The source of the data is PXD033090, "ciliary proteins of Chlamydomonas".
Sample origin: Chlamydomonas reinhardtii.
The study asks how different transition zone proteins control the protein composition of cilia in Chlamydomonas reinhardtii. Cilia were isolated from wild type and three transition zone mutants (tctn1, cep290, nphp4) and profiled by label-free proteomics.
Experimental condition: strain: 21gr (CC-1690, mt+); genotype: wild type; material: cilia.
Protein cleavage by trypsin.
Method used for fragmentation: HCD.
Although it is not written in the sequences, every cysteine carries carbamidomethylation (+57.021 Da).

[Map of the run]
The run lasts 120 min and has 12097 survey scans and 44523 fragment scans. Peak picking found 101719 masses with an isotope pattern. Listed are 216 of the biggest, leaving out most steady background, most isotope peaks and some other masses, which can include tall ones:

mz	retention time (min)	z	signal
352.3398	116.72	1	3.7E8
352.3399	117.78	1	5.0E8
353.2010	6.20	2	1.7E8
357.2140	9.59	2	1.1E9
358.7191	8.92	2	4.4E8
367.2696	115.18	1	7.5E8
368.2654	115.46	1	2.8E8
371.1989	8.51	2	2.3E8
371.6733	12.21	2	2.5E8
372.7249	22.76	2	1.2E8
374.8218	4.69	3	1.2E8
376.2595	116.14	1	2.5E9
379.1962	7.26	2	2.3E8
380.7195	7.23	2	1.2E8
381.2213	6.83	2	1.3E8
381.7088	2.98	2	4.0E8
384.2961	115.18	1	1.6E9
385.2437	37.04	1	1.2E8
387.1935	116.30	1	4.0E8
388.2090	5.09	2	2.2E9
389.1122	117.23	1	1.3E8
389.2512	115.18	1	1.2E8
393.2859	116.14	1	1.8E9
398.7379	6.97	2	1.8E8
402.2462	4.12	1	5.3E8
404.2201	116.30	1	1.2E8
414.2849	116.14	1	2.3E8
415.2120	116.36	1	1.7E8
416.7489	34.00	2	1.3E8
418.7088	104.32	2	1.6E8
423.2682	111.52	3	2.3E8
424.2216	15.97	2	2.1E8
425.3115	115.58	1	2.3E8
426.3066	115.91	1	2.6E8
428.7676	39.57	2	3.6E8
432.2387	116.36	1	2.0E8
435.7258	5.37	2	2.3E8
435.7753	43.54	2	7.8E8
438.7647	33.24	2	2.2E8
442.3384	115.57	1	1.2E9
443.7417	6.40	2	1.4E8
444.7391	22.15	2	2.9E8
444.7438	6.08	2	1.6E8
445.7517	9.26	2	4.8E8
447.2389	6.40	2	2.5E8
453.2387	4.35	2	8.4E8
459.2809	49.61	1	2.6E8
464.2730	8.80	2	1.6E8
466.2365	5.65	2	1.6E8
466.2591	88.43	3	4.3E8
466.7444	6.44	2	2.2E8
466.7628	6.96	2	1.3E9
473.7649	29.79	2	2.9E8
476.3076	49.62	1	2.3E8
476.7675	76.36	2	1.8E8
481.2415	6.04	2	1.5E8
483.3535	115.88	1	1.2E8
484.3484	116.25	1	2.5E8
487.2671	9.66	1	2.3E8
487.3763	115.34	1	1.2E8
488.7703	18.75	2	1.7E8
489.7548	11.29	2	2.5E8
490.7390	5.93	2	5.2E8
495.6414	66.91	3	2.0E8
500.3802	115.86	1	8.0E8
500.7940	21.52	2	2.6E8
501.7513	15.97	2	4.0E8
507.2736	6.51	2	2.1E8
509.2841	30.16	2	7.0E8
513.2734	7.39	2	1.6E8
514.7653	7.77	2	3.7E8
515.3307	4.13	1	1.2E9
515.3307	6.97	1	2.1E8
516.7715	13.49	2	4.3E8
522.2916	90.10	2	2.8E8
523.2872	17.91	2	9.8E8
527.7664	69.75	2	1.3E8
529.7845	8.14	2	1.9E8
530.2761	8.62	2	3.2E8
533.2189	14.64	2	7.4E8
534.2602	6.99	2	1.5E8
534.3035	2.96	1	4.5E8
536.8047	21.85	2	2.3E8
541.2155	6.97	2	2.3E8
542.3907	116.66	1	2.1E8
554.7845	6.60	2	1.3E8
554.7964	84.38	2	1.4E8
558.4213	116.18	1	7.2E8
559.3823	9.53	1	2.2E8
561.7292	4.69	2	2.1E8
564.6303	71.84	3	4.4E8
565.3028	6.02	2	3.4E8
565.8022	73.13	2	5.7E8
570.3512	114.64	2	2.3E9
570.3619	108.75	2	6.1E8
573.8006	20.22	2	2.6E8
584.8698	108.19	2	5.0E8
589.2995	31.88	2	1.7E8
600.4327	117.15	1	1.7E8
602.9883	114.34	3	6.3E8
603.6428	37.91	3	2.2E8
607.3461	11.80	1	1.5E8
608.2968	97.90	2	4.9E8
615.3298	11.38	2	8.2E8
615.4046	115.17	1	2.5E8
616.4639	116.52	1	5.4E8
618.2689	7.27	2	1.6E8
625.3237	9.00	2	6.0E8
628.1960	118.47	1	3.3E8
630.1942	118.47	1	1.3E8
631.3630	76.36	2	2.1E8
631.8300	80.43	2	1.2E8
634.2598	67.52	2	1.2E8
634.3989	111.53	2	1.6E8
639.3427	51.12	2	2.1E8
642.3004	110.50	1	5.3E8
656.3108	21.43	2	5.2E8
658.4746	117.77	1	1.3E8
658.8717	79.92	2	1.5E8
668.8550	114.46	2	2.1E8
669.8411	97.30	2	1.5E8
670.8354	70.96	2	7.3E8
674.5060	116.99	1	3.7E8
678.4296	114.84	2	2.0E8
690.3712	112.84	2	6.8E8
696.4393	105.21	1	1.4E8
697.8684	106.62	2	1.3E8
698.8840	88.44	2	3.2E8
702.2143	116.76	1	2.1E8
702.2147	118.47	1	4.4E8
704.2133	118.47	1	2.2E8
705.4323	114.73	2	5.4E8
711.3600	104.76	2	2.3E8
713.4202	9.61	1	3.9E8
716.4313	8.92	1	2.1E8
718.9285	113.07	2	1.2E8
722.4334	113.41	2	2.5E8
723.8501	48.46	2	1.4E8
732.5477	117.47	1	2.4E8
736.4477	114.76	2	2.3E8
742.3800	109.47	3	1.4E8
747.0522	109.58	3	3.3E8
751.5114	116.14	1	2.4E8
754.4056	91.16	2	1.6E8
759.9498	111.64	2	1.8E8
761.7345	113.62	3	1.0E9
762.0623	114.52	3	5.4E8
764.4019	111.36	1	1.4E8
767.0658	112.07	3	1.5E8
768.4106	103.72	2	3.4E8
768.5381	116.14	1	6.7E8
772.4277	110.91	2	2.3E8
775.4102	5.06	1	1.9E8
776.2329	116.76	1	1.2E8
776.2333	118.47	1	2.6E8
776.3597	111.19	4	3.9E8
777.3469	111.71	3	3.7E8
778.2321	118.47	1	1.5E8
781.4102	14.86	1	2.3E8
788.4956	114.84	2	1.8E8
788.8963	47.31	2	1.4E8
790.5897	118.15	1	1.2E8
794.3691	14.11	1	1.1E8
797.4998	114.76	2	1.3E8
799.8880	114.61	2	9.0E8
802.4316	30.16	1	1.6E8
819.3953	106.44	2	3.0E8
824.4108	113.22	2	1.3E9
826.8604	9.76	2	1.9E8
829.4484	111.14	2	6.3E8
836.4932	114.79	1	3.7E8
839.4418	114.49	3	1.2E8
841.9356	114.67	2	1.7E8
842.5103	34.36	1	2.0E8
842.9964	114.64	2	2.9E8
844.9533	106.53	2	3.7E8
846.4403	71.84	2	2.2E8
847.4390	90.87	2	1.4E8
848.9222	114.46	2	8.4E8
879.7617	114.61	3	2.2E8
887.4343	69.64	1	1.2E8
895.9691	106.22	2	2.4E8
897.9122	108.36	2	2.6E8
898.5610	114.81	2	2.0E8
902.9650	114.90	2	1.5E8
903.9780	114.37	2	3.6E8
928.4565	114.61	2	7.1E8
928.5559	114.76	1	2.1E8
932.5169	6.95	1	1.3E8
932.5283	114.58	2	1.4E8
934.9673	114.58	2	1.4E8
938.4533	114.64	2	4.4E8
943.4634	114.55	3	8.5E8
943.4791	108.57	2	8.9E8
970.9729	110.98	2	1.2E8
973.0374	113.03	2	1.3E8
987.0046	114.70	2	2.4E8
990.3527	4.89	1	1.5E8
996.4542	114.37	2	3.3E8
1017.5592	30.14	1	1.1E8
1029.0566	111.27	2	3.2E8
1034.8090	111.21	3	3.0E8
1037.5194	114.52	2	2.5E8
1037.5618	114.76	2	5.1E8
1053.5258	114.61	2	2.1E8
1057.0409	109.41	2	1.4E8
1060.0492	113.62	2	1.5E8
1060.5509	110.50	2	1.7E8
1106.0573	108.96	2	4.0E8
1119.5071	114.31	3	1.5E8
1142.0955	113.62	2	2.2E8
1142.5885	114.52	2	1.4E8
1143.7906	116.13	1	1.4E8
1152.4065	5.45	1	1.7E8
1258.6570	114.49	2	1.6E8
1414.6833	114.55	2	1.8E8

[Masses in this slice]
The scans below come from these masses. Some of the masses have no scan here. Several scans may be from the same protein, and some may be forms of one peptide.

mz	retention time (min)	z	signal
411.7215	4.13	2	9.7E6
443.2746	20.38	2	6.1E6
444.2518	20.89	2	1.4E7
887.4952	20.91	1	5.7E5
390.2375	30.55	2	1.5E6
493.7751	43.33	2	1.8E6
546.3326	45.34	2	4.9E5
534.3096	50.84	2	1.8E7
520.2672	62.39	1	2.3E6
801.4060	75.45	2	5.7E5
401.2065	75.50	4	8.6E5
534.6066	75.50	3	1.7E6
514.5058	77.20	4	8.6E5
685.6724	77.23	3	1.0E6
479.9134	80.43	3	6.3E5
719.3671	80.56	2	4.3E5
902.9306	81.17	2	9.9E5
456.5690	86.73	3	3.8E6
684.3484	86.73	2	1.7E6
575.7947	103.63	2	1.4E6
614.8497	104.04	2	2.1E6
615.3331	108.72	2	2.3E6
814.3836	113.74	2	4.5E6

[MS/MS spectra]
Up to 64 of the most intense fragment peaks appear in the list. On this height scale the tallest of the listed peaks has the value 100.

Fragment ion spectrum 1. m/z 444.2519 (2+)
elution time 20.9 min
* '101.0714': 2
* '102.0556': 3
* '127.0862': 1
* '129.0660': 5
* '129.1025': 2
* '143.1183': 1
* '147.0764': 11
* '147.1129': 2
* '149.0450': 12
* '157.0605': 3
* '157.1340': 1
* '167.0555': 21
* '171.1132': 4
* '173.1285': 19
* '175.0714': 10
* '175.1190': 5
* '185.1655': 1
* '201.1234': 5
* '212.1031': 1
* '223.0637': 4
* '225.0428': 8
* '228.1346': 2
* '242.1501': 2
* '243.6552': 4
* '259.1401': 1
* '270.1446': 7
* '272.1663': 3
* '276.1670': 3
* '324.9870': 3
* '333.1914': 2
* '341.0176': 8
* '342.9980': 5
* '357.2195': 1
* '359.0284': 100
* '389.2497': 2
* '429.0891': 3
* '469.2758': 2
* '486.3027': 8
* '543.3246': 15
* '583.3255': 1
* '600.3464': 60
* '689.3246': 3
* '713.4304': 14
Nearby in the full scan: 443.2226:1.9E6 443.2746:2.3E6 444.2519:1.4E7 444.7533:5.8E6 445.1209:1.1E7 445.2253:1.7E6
Peptide: SSLGGPLTR
P(correct): 0.99
Alternative assignments: none found
Source protein: Flagellar radial spoke protein 4 (RSP4, Q01656)
Labelled peaks: 143.1183 [int LG-CO], 147.0764 [a2], 157.0605 [b2-H2O], 171.1132 [int LG], 173.1285 [int SL-CO], 175.0714 [b2], 175.1190 [y1], 201.1234 [int SL], 212.1031 [int GGP], 228.1346 [int LGG], 243.6552 [y4++], 259.1401 [y2-NH3], 270.1446 [b3-H2O], 272.1663 [y5++], 276.1670 [y2], 357.2195 [y7++], 389.2497 [y3], 469.2758 [y4-NH3], 486.3027 [y4], 543.3246 [y5], 583.3255 [y6-NH3], 600.3464 [y6], 713.4304 [y7]

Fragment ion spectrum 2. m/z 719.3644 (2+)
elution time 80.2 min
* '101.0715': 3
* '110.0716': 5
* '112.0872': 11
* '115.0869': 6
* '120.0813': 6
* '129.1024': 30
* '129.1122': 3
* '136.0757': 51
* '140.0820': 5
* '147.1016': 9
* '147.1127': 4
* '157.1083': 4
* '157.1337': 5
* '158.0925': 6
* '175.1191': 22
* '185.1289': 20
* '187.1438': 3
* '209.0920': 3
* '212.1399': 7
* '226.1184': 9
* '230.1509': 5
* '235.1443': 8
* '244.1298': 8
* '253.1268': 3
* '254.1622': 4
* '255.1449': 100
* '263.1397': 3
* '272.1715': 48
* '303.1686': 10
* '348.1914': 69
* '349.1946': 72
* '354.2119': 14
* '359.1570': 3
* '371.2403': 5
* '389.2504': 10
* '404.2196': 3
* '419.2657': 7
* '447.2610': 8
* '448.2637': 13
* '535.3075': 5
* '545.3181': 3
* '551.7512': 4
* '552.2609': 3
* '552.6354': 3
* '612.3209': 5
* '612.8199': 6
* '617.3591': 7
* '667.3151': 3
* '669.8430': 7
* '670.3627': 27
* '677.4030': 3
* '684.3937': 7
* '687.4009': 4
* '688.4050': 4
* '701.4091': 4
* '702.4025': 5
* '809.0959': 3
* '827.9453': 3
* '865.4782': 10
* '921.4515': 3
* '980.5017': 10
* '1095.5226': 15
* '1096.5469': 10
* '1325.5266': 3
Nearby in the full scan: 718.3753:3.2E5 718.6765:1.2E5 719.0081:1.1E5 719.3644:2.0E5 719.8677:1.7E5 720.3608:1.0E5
Peptide: VDKDDFTLDTLR
P(correct): 0.90
Alternative assignments: none found
Source protein: Intraflagellar transport protein component IFT52 (Q944U2)
Labelled peaks: 112.0872 [immonium R-NH3], 120.0813 [immonium F], 129.1122 [immonium R], 157.1083 [y1-H2O], 158.0925 [y1-NH3], 175.1191 [y1], 371.2403 [y3-H2O], 389.2504 [y3], 612.3209 [y10++], 612.8199 [y10++ isotope], 617.3591 [y5], 669.8430 [y11++], 865.4782 [y7], 980.5017 [y8], 1095.5226 [y9]

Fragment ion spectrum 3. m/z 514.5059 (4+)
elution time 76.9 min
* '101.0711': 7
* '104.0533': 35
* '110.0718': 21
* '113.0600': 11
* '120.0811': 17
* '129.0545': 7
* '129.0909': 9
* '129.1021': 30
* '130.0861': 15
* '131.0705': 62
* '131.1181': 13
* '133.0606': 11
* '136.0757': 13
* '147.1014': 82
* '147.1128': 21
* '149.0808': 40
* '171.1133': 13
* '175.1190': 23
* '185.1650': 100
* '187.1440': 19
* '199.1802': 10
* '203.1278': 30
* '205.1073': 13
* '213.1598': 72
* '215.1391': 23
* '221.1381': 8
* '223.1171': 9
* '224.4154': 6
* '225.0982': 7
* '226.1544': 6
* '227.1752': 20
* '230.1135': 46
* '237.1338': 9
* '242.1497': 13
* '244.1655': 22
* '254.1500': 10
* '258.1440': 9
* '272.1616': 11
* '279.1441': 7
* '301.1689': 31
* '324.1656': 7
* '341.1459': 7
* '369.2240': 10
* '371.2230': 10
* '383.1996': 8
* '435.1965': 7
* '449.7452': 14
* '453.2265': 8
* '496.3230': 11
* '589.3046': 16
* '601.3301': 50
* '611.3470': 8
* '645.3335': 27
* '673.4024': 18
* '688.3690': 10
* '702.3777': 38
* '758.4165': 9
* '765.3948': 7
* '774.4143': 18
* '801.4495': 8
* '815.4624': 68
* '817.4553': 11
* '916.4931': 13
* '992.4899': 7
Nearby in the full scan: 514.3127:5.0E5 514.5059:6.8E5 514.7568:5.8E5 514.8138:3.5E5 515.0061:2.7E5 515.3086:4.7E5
Peptide: LQVHSPQDGTSMYDHLVK
P(correct): 0.90
Alternative assignments: none found
Source protein: Flagellar radial spoke protein 4 (RSP4, Q01656)
Labelled peaks: 101.0711 [immonium Q], 104.0533 [immonium M], 110.0718 [immonium H], 129.1021 [y1-H2O], 130.0861 [y1-NH3], 136.0757 [immonium Y], 147.1128 [y1], 242.1497 [b2], 453.2265 [b8++], 496.3230 [y4], 611.3470 [y5], 645.3335 [b6-NH3], 774.4143 [y6], 992.4899 [y8]

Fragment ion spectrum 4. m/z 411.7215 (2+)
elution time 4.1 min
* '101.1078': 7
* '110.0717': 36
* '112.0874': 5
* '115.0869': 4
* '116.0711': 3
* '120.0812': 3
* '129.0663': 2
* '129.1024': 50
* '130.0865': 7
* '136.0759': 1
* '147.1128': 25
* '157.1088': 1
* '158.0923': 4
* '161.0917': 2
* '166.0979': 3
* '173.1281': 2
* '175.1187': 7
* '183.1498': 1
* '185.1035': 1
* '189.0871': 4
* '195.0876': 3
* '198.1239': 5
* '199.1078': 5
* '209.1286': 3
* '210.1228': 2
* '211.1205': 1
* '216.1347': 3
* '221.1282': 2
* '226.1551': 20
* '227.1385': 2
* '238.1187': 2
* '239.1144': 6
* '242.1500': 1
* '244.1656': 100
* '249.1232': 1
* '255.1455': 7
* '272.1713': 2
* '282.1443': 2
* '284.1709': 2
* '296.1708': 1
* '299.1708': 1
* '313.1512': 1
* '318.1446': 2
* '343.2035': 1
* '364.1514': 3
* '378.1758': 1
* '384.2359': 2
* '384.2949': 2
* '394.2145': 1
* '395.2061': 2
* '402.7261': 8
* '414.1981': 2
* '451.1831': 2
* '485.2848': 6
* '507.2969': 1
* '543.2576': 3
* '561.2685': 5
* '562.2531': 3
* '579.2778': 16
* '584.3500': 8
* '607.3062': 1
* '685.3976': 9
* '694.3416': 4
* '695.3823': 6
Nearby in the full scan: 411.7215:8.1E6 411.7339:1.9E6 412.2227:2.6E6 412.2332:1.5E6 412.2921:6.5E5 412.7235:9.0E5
Peptide: KSTFDPK
P(correct): 0.99
Alternative assignments: none found
Source protein: Flagellar radial spoke protein 4 (RSP4, Q01656)
Labelled peaks: 101.1078 [a1], 120.0812 [immonium F], 129.1024 [y1-H2O], 130.0865 [y1-NH3], 147.1128 [y1], 161.0917 [int ST-CO], 189.0871 [int ST], 198.1239 [b2-H2O], 199.1078 [b2-NH3], 216.1347 [b2], 221.1282 [int TF-CO], 226.1551 [y2-H2O], 227.1385 [y2-NH3], 244.1656 [y2], 249.1232 [int TF], 299.1708 [b3-H2O], 364.1514 [int TFD], 451.1831 [int STFD], 561.2685 [b5-H2O], 562.2531 [b5-NH3], 579.2778 [b5], 607.3062 [y5], 694.3416 [y6]

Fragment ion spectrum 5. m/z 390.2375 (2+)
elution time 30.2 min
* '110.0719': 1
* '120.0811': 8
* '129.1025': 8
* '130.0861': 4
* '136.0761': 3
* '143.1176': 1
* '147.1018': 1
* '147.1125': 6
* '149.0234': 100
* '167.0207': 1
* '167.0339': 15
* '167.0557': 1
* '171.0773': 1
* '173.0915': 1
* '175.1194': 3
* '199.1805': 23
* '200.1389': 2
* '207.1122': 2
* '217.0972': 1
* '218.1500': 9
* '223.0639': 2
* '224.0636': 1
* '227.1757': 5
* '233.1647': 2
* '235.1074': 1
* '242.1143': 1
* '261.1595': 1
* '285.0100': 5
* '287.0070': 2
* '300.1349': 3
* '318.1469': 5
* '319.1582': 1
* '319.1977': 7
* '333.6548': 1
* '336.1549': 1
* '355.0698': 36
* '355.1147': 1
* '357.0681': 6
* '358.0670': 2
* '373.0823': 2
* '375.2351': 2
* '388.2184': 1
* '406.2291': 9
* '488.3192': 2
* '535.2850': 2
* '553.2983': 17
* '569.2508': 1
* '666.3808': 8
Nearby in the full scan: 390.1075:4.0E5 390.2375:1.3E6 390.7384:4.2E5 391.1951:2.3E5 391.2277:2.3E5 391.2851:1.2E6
Peptide: ILFSTAK
P(correct): 0.99
Alternative assignments: none found
Source protein: Intraflagellar transport protein component IFT52 (Q944U2)
Labelled peaks: 120.0811 [immonium F], 129.1025 [y1-H2O], 130.0861 [y1-NH3], 147.1125 [y1], 199.1805 [a2], 200.1389 [y2-H2O], 218.1500 [y2], 227.1757 [b2], 318.1469 [int FST-H2O], 319.1977 [y3], 336.1549 [int FST], 388.2184 [y4-H2O], 406.2291 [y4], 535.2850 [y5-H2O], 553.2983 [y5], 666.3808 [y6]

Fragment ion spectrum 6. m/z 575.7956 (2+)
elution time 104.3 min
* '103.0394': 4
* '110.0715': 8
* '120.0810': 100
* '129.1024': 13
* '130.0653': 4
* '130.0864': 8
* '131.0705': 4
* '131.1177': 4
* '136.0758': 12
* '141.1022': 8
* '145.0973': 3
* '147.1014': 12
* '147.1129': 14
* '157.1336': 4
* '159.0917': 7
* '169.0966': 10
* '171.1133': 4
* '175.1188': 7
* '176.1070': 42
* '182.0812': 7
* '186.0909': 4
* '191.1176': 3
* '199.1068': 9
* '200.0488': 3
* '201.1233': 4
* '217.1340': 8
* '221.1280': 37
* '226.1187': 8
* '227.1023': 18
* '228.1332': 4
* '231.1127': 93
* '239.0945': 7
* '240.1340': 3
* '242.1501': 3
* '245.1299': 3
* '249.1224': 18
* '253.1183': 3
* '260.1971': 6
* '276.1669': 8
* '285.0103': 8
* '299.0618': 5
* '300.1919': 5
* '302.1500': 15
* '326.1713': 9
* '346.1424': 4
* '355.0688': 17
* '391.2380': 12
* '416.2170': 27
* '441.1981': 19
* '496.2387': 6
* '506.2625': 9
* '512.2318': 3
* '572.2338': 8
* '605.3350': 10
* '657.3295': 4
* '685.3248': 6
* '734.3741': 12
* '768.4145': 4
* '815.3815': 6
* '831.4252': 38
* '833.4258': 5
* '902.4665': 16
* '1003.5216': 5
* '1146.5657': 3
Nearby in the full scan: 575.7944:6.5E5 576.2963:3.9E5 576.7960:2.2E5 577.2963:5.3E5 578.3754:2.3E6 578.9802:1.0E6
Peptide: FTAPEVDMLK
P(correct): 0.99
Alternative assignments: none found
Source protein: Intraflagellar transport protein component IFT52 (Q944U2)
Labelled peaks: 120.0810 [immonium F], 129.1024 [y1-H2O], 130.0864 [y1-NH3], 141.1022 [int AP-CO], 147.1129 [y1], 169.0966 [int AP], 199.1068 [int PE-CO], 221.1280 [a2], 227.1023 [int PE], 231.1127 [b2-H2O], 245.1299 [int ML], 249.1224 [b2], 260.1971 [y2], 302.1500 [b3-H2O], 326.1713 [int PEV], 346.1424 [int VDM], 391.2380 [y3], 416.2170 [y7++], 441.1981 [int PEVD], 506.2625 [y4], 605.3350 [y5], 685.3248 [int PEVDML], 734.3741 [y6], 831.4252 [y7], 902.4665 [y8], 1003.5216 [y9]

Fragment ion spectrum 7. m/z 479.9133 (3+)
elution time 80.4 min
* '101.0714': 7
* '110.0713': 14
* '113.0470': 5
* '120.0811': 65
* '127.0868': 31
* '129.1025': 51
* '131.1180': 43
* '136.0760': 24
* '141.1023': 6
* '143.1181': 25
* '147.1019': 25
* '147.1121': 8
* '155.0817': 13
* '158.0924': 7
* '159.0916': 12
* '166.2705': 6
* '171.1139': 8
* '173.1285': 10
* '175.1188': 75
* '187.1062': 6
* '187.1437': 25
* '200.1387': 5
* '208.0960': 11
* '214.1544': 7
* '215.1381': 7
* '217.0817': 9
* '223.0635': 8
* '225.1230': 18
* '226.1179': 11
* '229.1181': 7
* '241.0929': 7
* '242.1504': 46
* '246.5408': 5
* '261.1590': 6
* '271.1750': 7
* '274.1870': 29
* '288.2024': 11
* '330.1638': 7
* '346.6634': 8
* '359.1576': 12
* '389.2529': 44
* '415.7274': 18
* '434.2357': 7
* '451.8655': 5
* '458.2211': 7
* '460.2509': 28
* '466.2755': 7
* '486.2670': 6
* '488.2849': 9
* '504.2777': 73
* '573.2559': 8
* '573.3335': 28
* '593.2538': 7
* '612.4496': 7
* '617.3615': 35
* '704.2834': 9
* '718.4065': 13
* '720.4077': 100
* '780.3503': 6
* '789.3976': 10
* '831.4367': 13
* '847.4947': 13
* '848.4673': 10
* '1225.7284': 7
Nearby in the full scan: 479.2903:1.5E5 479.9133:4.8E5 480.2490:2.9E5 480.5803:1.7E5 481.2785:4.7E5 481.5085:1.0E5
Same neutral mass as scan 2, in a different charge state and at about the same time. Shared peaks include scan 2's y1, y3 and y5.
Peptide: VDKDDFTLDTLR
P(correct): 0.99
Alternative assignments: none found
Source protein: Intraflagellar transport protein component IFT52 (Q944U2)
Labelled peaks: 120.0811 [immonium F], 158.0924 [y1-NH3], 175.1188 [y1], 187.1062 [a2], 271.1750 [y2-NH3], 288.2024 [y2], 330.1638 [int TLD], 359.1576 [int DKD], 389.2529 [y3], 458.2211 [b4], 486.2670 [y4-H2O], 504.2777 [y4], 573.2559 [b5], 617.3615 [y5], 718.4065 [y6]

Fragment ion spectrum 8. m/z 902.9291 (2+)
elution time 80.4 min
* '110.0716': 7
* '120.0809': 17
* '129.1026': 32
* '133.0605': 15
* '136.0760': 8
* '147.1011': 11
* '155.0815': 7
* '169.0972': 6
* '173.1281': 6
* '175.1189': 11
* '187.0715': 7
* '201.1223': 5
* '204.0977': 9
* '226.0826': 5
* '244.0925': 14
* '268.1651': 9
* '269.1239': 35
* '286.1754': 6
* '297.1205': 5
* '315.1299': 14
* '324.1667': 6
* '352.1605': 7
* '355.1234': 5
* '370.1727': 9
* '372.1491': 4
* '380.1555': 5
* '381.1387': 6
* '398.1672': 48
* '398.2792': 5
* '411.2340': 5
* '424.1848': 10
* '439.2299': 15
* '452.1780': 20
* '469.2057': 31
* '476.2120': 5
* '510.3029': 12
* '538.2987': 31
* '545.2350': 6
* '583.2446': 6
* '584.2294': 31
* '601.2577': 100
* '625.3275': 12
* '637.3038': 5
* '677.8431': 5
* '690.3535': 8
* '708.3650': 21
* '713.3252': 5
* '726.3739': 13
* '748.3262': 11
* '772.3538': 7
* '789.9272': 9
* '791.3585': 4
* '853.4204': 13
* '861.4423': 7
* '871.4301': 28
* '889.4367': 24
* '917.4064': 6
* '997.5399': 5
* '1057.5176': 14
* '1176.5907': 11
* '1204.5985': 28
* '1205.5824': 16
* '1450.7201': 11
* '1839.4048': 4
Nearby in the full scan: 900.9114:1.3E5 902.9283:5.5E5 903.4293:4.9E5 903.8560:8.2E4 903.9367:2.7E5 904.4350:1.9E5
Peptide: LTSHVSTYPAFPGNEAN
P(correct): 0.99
Alternative assignments: none found
Source protein: Flagellar radial spoke protein 4 (RSP4, Q01656)
Labelled peaks: 110.0716 [immonium H], 120.0809 [immonium F], 133.0605 [y1], 136.0760 [immonium Y], 155.0815 [int PG], 169.0972 [int PA], 187.0715 [y2-NH3], 204.0977 [y2], 226.0826 [int NE-H2O], 244.0925 [int NE], 269.1239 [int PGN], 315.1299 [y3-H2O], 324.1667 [int SHV], 372.1491 [int GNEA], 398.1672 [int PGNE], 411.2340 [a4], 439.2299 [b4], 469.2057 [int PGNEA], 510.3029 [a5], 538.2987 [b5], 583.2446 [y6-H2O], 584.2294 [y6-NH3], 601.2577 [y6], 625.3275 [b6], 708.3650 [b7-H2O], 726.3739 [b7], 748.3262 [y7], 861.4423 [a8], 871.4301 [b8-H2O], 889.4367 [b8], 1204.5985 [b11]

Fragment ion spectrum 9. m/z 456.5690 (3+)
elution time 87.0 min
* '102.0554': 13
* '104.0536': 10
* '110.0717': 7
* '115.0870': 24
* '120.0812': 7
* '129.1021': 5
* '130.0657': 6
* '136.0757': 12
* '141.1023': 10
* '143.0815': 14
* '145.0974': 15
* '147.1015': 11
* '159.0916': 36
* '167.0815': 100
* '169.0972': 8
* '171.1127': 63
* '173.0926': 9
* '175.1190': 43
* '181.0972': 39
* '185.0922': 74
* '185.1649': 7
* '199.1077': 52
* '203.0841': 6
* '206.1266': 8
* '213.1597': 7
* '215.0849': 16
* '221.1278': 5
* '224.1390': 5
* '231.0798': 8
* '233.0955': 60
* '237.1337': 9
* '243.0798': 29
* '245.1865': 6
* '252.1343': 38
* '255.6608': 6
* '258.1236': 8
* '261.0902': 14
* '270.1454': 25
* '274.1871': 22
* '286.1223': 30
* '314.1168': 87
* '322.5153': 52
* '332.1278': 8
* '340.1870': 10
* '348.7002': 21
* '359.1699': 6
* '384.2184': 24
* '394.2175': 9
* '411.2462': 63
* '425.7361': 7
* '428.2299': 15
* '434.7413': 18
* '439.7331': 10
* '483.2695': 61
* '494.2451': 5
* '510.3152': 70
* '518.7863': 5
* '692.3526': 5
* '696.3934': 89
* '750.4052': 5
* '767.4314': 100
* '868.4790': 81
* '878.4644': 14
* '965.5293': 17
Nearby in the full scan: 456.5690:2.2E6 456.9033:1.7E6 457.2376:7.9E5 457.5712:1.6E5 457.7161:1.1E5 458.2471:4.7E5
Peptide: EMAAPTAWVHVR
P(correct): 0.99
Alternative assignments: none found
Source protein: Flagellar radial spoke protein 4 (RSP4, Q01656)
Labelled peaks: 102.0554 [a1], 104.0536 [immonium M], 110.0717 [immonium H], 115.0870 [int AA-CO], 141.1023 [int AP-CO], 143.0815 [int AA], 145.0974 [int TA-CO], 159.0916 [immonium W], 169.0972 [int AP], 171.1127 [int PT-CO], 173.0926 [int TA], 175.1190 [y1], 181.0972 [int PT-H2O], 199.1077 [int PT], 203.0841 [int MA], 206.1266 [y3++], 233.0955 [a2], 237.1337 [int VH], 243.0798 [b2-H2O], 252.1343 [int APT-H2O], 255.6608 [y4++], 258.1236 [int AW], 261.0902 [b2], 270.1454 [int APT], 274.1871 [y2], 314.1168 [b3-H2O], 332.1278 [b3], 340.1870 [y5-NH3++], 348.7002 [y5++], 359.1699 [int TAW], 384.2184 [y6++], 394.2175 [y3-NH3], 411.2462 [y3], 425.7361 [y7-H2O++], 434.7413 [y7++], 483.2695 [y8++], 510.3152 [y4], 518.7863 [y9++], 692.3526 [int PTAWVH], 696.3934 [y5], 750.4052 [y6-NH3], 767.4314 [y6], 868.4790 [y7], 965.5293 [y8]

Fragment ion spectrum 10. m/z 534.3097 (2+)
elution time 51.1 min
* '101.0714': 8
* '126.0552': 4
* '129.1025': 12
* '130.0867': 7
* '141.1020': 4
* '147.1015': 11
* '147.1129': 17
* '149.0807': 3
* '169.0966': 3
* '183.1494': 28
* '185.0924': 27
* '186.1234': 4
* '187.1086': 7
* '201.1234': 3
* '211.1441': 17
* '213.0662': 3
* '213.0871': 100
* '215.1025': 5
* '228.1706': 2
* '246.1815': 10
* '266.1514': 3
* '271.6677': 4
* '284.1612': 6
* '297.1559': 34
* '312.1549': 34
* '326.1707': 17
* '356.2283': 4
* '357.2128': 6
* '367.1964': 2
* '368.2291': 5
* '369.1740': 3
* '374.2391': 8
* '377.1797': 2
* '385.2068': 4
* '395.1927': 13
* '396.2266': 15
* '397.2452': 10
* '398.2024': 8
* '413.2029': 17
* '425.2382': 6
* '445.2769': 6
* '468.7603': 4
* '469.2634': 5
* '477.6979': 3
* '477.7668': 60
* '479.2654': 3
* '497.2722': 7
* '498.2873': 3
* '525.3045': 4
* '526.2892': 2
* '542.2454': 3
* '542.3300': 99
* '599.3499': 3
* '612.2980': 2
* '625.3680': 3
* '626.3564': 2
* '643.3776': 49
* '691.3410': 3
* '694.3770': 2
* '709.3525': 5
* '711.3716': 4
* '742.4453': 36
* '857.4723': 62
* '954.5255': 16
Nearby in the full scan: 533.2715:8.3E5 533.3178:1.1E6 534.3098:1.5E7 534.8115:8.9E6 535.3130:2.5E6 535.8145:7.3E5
Peptide: LPDVTPAQVK
P(correct): 0.99
Alternative assignments: none found
Source protein: Flagellar radial spoke protein 4 (RSP4, Q01656)
Labelled peaks: 101.0714 [immonium Q], 129.1025 [y1-H2O], 130.0867 [y1-NH3], 141.1020 [int PA-CO], 147.1129 [y1], 169.0966 [int PA], 183.1494 [a2], 185.0924 [int PD-CO], 187.1086 [int DV-CO], 201.1234 [int VT], 211.1441 [b2], 213.0871 [int PD], 215.1025 [int DV], 228.1706 [y2-H2O], 246.1815 [y2], 271.6677 [y5++], 297.1559 [int PAQ], 312.1549 [int PDV], 326.1707 [b3], 356.2283 [y3-H2O], 357.2128 [y3-NH3], 374.2391 [y3], 396.2266 [int PAQV], 397.2452 [a4], 398.2024 [int TPAQ], 413.2029 [int PDVT], 425.2382 [b4], 445.2769 [y4], 468.7603 [y9-H2O++], 477.7668 [y9++], 525.3045 [prec-H2O++], 526.2892 [b5], 542.3300 [y5], 625.3680 [y6-H2O], 626.3564 [y6-NH3], 643.3776 [y6], 694.3770 [b7], 742.4453 [y7], 857.4723 [y8], 954.5255 [y9]

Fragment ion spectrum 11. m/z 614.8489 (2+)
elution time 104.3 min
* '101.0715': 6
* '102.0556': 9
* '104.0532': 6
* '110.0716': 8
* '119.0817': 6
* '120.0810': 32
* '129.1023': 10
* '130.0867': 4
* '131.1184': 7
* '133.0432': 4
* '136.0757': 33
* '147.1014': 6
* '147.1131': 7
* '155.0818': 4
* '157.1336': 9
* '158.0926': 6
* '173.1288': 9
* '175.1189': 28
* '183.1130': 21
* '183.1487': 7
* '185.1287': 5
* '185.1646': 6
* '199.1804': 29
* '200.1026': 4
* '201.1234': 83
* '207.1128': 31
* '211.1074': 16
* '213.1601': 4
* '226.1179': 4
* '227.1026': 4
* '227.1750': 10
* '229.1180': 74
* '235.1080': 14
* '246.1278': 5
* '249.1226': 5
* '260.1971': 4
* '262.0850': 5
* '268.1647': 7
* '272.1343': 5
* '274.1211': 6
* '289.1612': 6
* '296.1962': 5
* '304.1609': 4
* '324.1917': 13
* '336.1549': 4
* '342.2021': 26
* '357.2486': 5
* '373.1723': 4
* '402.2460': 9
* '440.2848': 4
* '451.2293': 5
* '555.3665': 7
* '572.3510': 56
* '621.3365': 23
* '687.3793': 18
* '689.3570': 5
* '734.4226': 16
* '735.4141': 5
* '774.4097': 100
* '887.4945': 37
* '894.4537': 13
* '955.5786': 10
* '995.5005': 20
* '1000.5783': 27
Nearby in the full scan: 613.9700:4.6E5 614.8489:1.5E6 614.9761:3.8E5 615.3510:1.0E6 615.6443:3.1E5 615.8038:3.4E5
Peptide: EVLISDGILNR
P(correct): 0.99
Alternative assignments: none found
Source protein: Intraflagellar transport protein component IFT52 (Q944U2)
Labelled peaks: 102.0556 [a1], 158.0926 [y1-NH3], 175.1189 [y1], 185.1646 [int VL-CO], 199.1804 [int LI-CO], 201.1234 [a2], 211.1074 [b2-H2O], 213.1601 [int VL], 227.1750 [int LI], 229.1180 [b2], 272.1343 [y2-NH3], 289.1612 [y2], 324.1917 [b3-H2O], 342.2021 [b3], 373.1723 [int ISDG], 402.2460 [y3], 572.3510 [y5], 687.3793 [y6], 774.4097 [y7], 887.4945 [y8], 1000.5783 [y9]

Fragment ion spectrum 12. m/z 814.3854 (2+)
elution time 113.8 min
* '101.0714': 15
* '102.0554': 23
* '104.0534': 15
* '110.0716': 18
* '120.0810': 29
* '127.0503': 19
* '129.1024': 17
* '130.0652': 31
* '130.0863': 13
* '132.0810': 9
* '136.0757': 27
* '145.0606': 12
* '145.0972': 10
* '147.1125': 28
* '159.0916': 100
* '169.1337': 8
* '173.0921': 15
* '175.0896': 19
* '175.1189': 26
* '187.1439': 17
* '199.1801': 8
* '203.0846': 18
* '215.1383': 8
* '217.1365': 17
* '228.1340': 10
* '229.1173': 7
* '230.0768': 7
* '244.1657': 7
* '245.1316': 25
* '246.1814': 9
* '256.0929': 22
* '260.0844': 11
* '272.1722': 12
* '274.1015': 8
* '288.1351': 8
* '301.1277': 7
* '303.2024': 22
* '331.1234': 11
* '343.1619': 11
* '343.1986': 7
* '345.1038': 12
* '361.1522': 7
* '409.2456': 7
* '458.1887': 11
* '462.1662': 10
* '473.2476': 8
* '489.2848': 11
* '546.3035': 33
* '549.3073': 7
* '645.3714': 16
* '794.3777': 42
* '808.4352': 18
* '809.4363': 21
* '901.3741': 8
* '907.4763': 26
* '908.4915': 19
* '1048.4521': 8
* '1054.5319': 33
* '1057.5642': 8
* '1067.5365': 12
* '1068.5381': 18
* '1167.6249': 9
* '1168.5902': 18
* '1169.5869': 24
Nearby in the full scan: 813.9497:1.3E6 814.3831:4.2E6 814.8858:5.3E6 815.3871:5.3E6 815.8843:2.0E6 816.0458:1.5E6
Peptide: GSEWTCVYVGWGVK
P(correct): 0.99
Alternative assignments: none found
Source protein: Flagellar radial spoke protein 4 (RSP4, Q01656)
Labelled peaks: 102.0554 [immonium E], 127.0503 [b2-H2O], 129.1024 [y1-H2O], 130.0863 [y1-NH3], 136.0757 [immonium Y], 145.0606 [b2], 147.1125 [y1], 159.0916 [immonium W], 246.1814 [y2], 256.0929 [b3-H2O], 274.1015 [b3], 301.1277 [int GWG], 303.2024 [y3], 361.1522 [int TCV], 489.2848 [y4], 546.3035 [y5], 645.3714 [y6], 808.4352 [y7], 1067.5365 [y9], 1168.5902 [y10], 1169.5869 [y10 isotope]

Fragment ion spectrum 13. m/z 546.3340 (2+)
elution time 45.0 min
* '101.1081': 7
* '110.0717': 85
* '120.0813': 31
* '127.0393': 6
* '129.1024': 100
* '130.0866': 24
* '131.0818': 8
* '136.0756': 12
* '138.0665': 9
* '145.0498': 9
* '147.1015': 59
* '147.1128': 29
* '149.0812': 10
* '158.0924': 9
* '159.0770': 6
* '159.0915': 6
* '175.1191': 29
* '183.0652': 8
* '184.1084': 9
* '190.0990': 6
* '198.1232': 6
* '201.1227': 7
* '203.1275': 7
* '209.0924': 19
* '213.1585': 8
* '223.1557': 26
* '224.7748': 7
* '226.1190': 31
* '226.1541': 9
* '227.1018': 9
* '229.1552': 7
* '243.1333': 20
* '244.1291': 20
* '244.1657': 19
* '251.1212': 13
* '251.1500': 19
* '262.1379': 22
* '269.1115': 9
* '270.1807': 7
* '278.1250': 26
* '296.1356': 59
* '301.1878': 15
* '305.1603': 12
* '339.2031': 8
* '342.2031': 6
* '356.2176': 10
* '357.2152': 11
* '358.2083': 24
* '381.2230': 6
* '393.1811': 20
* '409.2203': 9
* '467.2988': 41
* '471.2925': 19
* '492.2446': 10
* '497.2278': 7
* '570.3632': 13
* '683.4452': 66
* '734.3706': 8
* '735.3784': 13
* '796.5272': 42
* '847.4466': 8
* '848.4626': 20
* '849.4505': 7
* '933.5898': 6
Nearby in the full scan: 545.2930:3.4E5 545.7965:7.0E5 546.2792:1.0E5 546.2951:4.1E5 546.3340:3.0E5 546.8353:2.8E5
Peptide: SAHILVLGGPK
P(correct): 0.99
Alternative assignments: none found
Source protein: Intraflagellar transport protein component IFT52 (Q944U2)
Labelled peaks: 101.1081 [immonium K], 110.0717 [immonium H], 129.1024 [y1-H2O], 130.0866 [y1-NH3], 131.0818 [a2], 147.1128 [y1], 159.0770 [b2], 213.1585 [int LV], 223.1557 [int HI-CO], 226.1541 [y2-H2O], 244.1657 [y2], 251.1500 [int HI], 270.1807 [int VLG], 278.1250 [b3-H2O], 296.1356 [b3], 301.1878 [y3], 358.2083 [y4], 381.2230 [a4], 409.2203 [b4], 467.2988 [y9++], 471.2925 [y5], 570.3632 [y6], 683.4452 [y7], 796.5272 [y8], 933.5898 [y9]

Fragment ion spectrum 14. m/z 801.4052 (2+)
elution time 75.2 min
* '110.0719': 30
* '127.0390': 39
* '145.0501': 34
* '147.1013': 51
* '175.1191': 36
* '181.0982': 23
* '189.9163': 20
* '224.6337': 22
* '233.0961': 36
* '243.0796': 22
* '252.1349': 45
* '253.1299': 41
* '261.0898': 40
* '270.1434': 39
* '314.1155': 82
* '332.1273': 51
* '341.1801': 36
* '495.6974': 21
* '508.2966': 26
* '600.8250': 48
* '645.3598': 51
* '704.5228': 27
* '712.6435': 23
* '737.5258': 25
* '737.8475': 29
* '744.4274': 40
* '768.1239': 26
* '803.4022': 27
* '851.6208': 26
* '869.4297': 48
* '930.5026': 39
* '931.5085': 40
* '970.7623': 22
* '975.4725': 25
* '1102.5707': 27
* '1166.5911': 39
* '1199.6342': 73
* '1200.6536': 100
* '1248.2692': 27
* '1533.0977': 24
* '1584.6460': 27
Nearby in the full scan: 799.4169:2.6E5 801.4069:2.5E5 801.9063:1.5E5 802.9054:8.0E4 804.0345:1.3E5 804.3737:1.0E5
Compared with scan 9, the neutral mass is about 234.11 Da heavier. Recurring here: scan 9's b2 and b3. Moved by the same mass: that scan's y2 to 508.2966 (y4 here), y3 to 645.3598 (y5 here), y4 to 744.4274 (y6 here), y5 to 930.5026 (y7 here), y7 to 1102.5707 (y9 here).
Peptide: EMAAPTAWVHVRPH
P(correct): 0.99
Alternative assignments: none found
Source protein: Flagellar radial spoke protein 4 (RSP4, Q01656)
Labelled peaks: 110.0719 [immonium H], 233.0961 [a2], 243.0796 [b2-H2O], 252.1349 [int APT-H2O], 253.1299 [y2], 261.0898 [b2], 270.1434 [int APT], 314.1155 [b3-H2O], 332.1273 [b3], 341.1801 [int AAPT], 508.2966 [y4], 645.3598 [y5], 744.4274 [y6], 930.5026 [y7], 931.5085 [y7 isotope], 1102.5707 [y9], 1199.6342 [y10]

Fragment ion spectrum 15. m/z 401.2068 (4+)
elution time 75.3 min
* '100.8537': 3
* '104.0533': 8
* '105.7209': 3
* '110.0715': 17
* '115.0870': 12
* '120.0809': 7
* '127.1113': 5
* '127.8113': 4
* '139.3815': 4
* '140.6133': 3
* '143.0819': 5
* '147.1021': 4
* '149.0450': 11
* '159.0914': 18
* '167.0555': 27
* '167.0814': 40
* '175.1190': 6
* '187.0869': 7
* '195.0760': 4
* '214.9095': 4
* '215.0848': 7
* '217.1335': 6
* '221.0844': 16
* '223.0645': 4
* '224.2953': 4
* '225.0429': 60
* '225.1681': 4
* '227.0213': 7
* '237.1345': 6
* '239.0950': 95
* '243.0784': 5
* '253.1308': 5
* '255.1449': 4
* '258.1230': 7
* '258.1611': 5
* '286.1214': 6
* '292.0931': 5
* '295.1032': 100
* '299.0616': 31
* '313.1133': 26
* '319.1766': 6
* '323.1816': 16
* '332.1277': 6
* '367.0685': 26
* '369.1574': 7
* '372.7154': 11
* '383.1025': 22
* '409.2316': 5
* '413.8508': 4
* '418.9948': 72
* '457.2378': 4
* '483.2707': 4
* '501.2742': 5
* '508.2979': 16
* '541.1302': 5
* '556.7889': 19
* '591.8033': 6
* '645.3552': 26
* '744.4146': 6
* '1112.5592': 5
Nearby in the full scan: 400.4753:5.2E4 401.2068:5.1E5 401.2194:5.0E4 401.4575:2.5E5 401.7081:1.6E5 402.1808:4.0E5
The same neutral mass as scan 14, at another charge and at about the same time. The peaks in common include that scan's b3, y2, y4 and y5.
Peptide: EMAAPTAWVHVRPH
P(correct): 0.99
Alternative assignments: none found
Source protein: Flagellar radial spoke protein 4 (RSP4, Q01656)
Labelled peaks: 104.0533 [immonium M], 110.0715 [immonium H], 159.0914 [immonium W], 243.0784 [b2-H2O], 253.1308 [y2], 323.1816 [y5++], 332.1277 [b3], 372.7154 [y6++], 409.2316 [y3], 457.2378 [y7-NH3++], 501.2742 [y8++], 508.2979 [y4], 591.8033 [y10-NH3++], 645.3552 [y5]

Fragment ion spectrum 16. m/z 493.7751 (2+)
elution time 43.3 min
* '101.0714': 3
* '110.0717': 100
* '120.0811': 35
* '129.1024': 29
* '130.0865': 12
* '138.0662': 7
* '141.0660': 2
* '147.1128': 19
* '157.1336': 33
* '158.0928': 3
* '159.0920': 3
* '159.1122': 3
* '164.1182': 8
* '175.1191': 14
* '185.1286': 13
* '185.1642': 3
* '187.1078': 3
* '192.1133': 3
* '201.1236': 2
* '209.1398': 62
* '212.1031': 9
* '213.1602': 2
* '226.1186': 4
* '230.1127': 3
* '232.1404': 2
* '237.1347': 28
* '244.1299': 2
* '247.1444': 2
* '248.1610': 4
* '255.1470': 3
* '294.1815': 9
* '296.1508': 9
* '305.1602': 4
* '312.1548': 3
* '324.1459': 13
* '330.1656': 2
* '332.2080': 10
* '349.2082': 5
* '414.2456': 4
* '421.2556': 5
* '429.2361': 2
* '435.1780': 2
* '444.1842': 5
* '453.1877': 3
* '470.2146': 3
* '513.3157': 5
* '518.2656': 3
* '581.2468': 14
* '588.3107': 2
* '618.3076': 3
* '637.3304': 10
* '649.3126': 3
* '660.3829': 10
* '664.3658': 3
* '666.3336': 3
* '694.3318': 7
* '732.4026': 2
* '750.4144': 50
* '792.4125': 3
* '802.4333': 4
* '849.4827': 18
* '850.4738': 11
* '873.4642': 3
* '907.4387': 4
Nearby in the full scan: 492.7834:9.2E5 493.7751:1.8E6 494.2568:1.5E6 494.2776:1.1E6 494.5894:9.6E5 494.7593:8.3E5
Peptide: HVLSEVFR
P(correct): 0.99
Alternative assignments: none found
Source protein: Intraflagellar transport protein component IFT52 (Q944U2)
Labelled peaks: 110.0717 [immonium H], 120.0811 [immonium F], 158.0928 [y1-NH3], 175.1191 [y1], 185.1642 [int VL-CO], 201.1236 [int LS], 209.1398 [a2], 213.1602 [int VL], 237.1347 [b2], 247.1444 [int VF], 305.1602 [y2-NH3], 312.1548 [int LSE-H2O], 330.1656 [int LSE], 332.2080 [b3-H2O], 421.2556 [y3], 429.2361 [int VLSE], 637.3304 [y5], 732.4026 [y6-H2O], 750.4144 [y6], 849.4827 [y7]
Likely co-fragmented peptide: HWEQIFK [z=2] - 147.1128 [y1], 294.1815 [y2], 324.1459 [b2], 453.1877 [b3], 581.2468 [b4], 664.3658 [y5], 694.3318 [b5]

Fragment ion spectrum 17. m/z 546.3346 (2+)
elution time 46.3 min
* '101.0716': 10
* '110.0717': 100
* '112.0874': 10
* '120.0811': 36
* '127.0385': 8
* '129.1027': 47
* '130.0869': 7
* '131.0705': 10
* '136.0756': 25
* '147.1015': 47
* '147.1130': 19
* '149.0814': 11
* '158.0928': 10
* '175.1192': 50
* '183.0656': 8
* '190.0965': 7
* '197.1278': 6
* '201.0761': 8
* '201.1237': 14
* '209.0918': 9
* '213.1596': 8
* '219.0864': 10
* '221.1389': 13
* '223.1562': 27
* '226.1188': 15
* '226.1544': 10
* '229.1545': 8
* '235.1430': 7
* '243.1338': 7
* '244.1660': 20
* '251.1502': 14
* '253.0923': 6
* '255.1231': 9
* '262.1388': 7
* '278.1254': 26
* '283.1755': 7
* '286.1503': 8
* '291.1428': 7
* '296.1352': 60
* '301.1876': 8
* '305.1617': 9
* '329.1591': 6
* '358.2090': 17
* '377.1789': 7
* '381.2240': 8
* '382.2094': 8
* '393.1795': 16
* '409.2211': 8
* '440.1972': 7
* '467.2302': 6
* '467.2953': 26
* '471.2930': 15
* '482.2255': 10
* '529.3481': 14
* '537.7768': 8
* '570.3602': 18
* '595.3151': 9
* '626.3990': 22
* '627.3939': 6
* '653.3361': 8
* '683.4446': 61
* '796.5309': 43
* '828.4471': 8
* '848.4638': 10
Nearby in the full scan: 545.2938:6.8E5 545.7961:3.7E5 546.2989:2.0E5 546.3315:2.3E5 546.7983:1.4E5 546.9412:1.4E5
The same precursor as scan 13. Shared peaks include scan 13's y2, y3, y4, y5, y6, y7, y8 and y9++.
Peptide: SAHILVLGGPK
P(correct): 0.99
Alternative assignments: none found
Source protein: Intraflagellar transport protein component IFT52 (Q944U2)
Labelled peaks: 110.0717 [immonium H], 129.1027 [y1-H2O], 130.0869 [y1-NH3], 147.1130 [y1], 213.1596 [int LV], 223.1562 [int HI-CO], 226.1544 [y2-H2O], 244.1660 [y2], 251.1502 [int HI], 278.1254 [b3-H2O], 283.1755 [y3-H2O], 296.1352 [b3], 301.1876 [y3], 358.2090 [y4], 381.2240 [a4], 409.2211 [b4], 467.2953 [y9++], 471.2930 [y5], 570.3602 [y6], 683.4446 [y7], 796.5309 [y8]

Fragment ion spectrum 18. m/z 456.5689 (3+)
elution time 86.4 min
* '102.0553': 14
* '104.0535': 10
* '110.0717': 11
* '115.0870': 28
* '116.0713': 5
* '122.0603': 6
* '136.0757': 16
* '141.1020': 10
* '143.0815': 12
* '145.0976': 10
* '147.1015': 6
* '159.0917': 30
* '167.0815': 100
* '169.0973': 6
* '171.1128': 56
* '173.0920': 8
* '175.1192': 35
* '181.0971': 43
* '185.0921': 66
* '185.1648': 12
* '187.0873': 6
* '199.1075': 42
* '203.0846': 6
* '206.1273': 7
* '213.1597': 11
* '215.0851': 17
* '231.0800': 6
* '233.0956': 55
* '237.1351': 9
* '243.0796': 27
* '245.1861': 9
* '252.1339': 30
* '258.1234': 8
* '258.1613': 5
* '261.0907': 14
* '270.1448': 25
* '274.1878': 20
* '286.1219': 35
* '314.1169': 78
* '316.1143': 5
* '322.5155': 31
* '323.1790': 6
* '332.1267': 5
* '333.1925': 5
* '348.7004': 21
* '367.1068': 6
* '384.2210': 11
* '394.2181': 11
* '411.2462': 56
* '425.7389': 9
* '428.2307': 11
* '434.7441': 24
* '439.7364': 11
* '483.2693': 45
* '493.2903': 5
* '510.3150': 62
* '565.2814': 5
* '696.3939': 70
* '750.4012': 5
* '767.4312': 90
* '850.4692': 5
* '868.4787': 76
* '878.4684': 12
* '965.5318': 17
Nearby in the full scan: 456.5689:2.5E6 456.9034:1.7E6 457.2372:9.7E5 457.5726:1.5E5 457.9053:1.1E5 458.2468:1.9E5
Same precursor as scan 9. Recurring here: scan 9's y5, y5++, y6, y6++, y7, y7++, y8 and y8++.
Peptide: EMAAPTAWVHVR
P(correct): 0.99
Alternative assignments: none found
Source protein: Flagellar radial spoke protein 4 (RSP4, Q01656)
Labelled peaks: 102.0553 [a1], 104.0535 [immonium M], 110.0717 [immonium H], 115.0870 [int AA-CO], 141.1020 [int AP-CO], 143.0815 [int AA], 145.0976 [int TA-CO], 159.0917 [immonium W], 169.0973 [int AP], 171.1128 [int PT-CO], 173.0920 [int TA], 175.1192 [y1], 181.0971 [int PT-H2O], 199.1075 [int PT], 203.0846 [int MA], 206.1273 [y3++], 233.0956 [a2], 237.1351 [int VH], 243.0796 [b2-H2O], 252.1339 [int APT-H2O], 258.1234 [int AW], 261.0907 [b2], 270.1448 [int APT], 274.1878 [y2], 314.1169 [b3-H2O], 332.1267 [b3], 348.7004 [y5++], 384.2210 [y6++], 394.2181 [y3-NH3], 411.2462 [y3], 425.7389 [y7-H2O++], 434.7441 [y7++], 483.2693 [y8++], 493.2903 [y4-NH3], 510.3150 [y4], 696.3939 [y5], 750.4012 [y6-NH3], 767.4312 [y6], 850.4692 [y7-H2O], 868.4787 [y7], 965.5318 [y8]

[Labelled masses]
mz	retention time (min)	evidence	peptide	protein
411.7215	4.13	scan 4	KSTFDPK	RSP4
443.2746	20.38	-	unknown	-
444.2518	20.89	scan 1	SSLGGPLTR	RSP4
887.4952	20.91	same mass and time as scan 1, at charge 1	SSLGGPLTR	RSP4
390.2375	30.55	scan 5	ILFSTAK	Intraflagellar transport protein component IFT52 (Q944U2)
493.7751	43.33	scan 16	HVLSEVFR	Intraflagellar transport protein component IFT52 (Q944U2)
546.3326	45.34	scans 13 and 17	SAHILVLGGPK	Intraflagellar transport protein component IFT52 (Q944U2)
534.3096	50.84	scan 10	LPDVTPAQVK	RSP4
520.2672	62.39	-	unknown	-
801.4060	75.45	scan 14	EMAAPTAWVHVRPH	RSP4
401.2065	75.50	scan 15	EMAAPTAWVHVRPH	RSP4
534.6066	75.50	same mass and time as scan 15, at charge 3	EMAAPTAWVHVRPH	RSP4
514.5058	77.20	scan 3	LQVHSPQDGTSMYDHLVK	RSP4
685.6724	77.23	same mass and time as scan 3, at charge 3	LQVHSPQDGTSMYDHLVK	RSP4
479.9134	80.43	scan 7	VDKDDFTLDTLR	Intraflagellar transport protein component IFT52 (Q944U2)
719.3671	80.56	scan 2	VDKDDFTLDTLR	Intraflagellar transport protein component IFT52 (Q944U2)
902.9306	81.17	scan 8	LTSHVSTYPAFPGNEAN	RSP4
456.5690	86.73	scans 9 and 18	EMAAPTAWVHVR	RSP4
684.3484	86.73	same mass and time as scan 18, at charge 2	EMAAPTAWVHVR	RSP4
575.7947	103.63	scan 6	FTAPEVDMLK	Intraflagellar transport protein component IFT52 (Q944U2)
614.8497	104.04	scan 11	EVLISDGILNR	Intraflagellar transport protein component IFT52 (Q944U2)
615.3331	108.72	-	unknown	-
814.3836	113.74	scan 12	GSEWTCVYVGWGVK	RSP4

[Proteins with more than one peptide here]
- Scans 1, 3, 4, 8, 9, 10, 12, 14, 15 and 18: 8 peptides of Flagellar radial spoke protein 4 (RSP4, Q01656). These scans cover residues 14-31, 56-62, 222-240, 253-269, 312-325 and 409-422 of its 465 residues.
- Scans 2, 5, 6, 7, 11, 13, 16 and 17: 6 peptides of Intraflagellar transport protein component IFT52 (Q944U2). These scans cover residues 11-17, 43-65, 68-77, 131-141 and 412-419 of its 454 residues.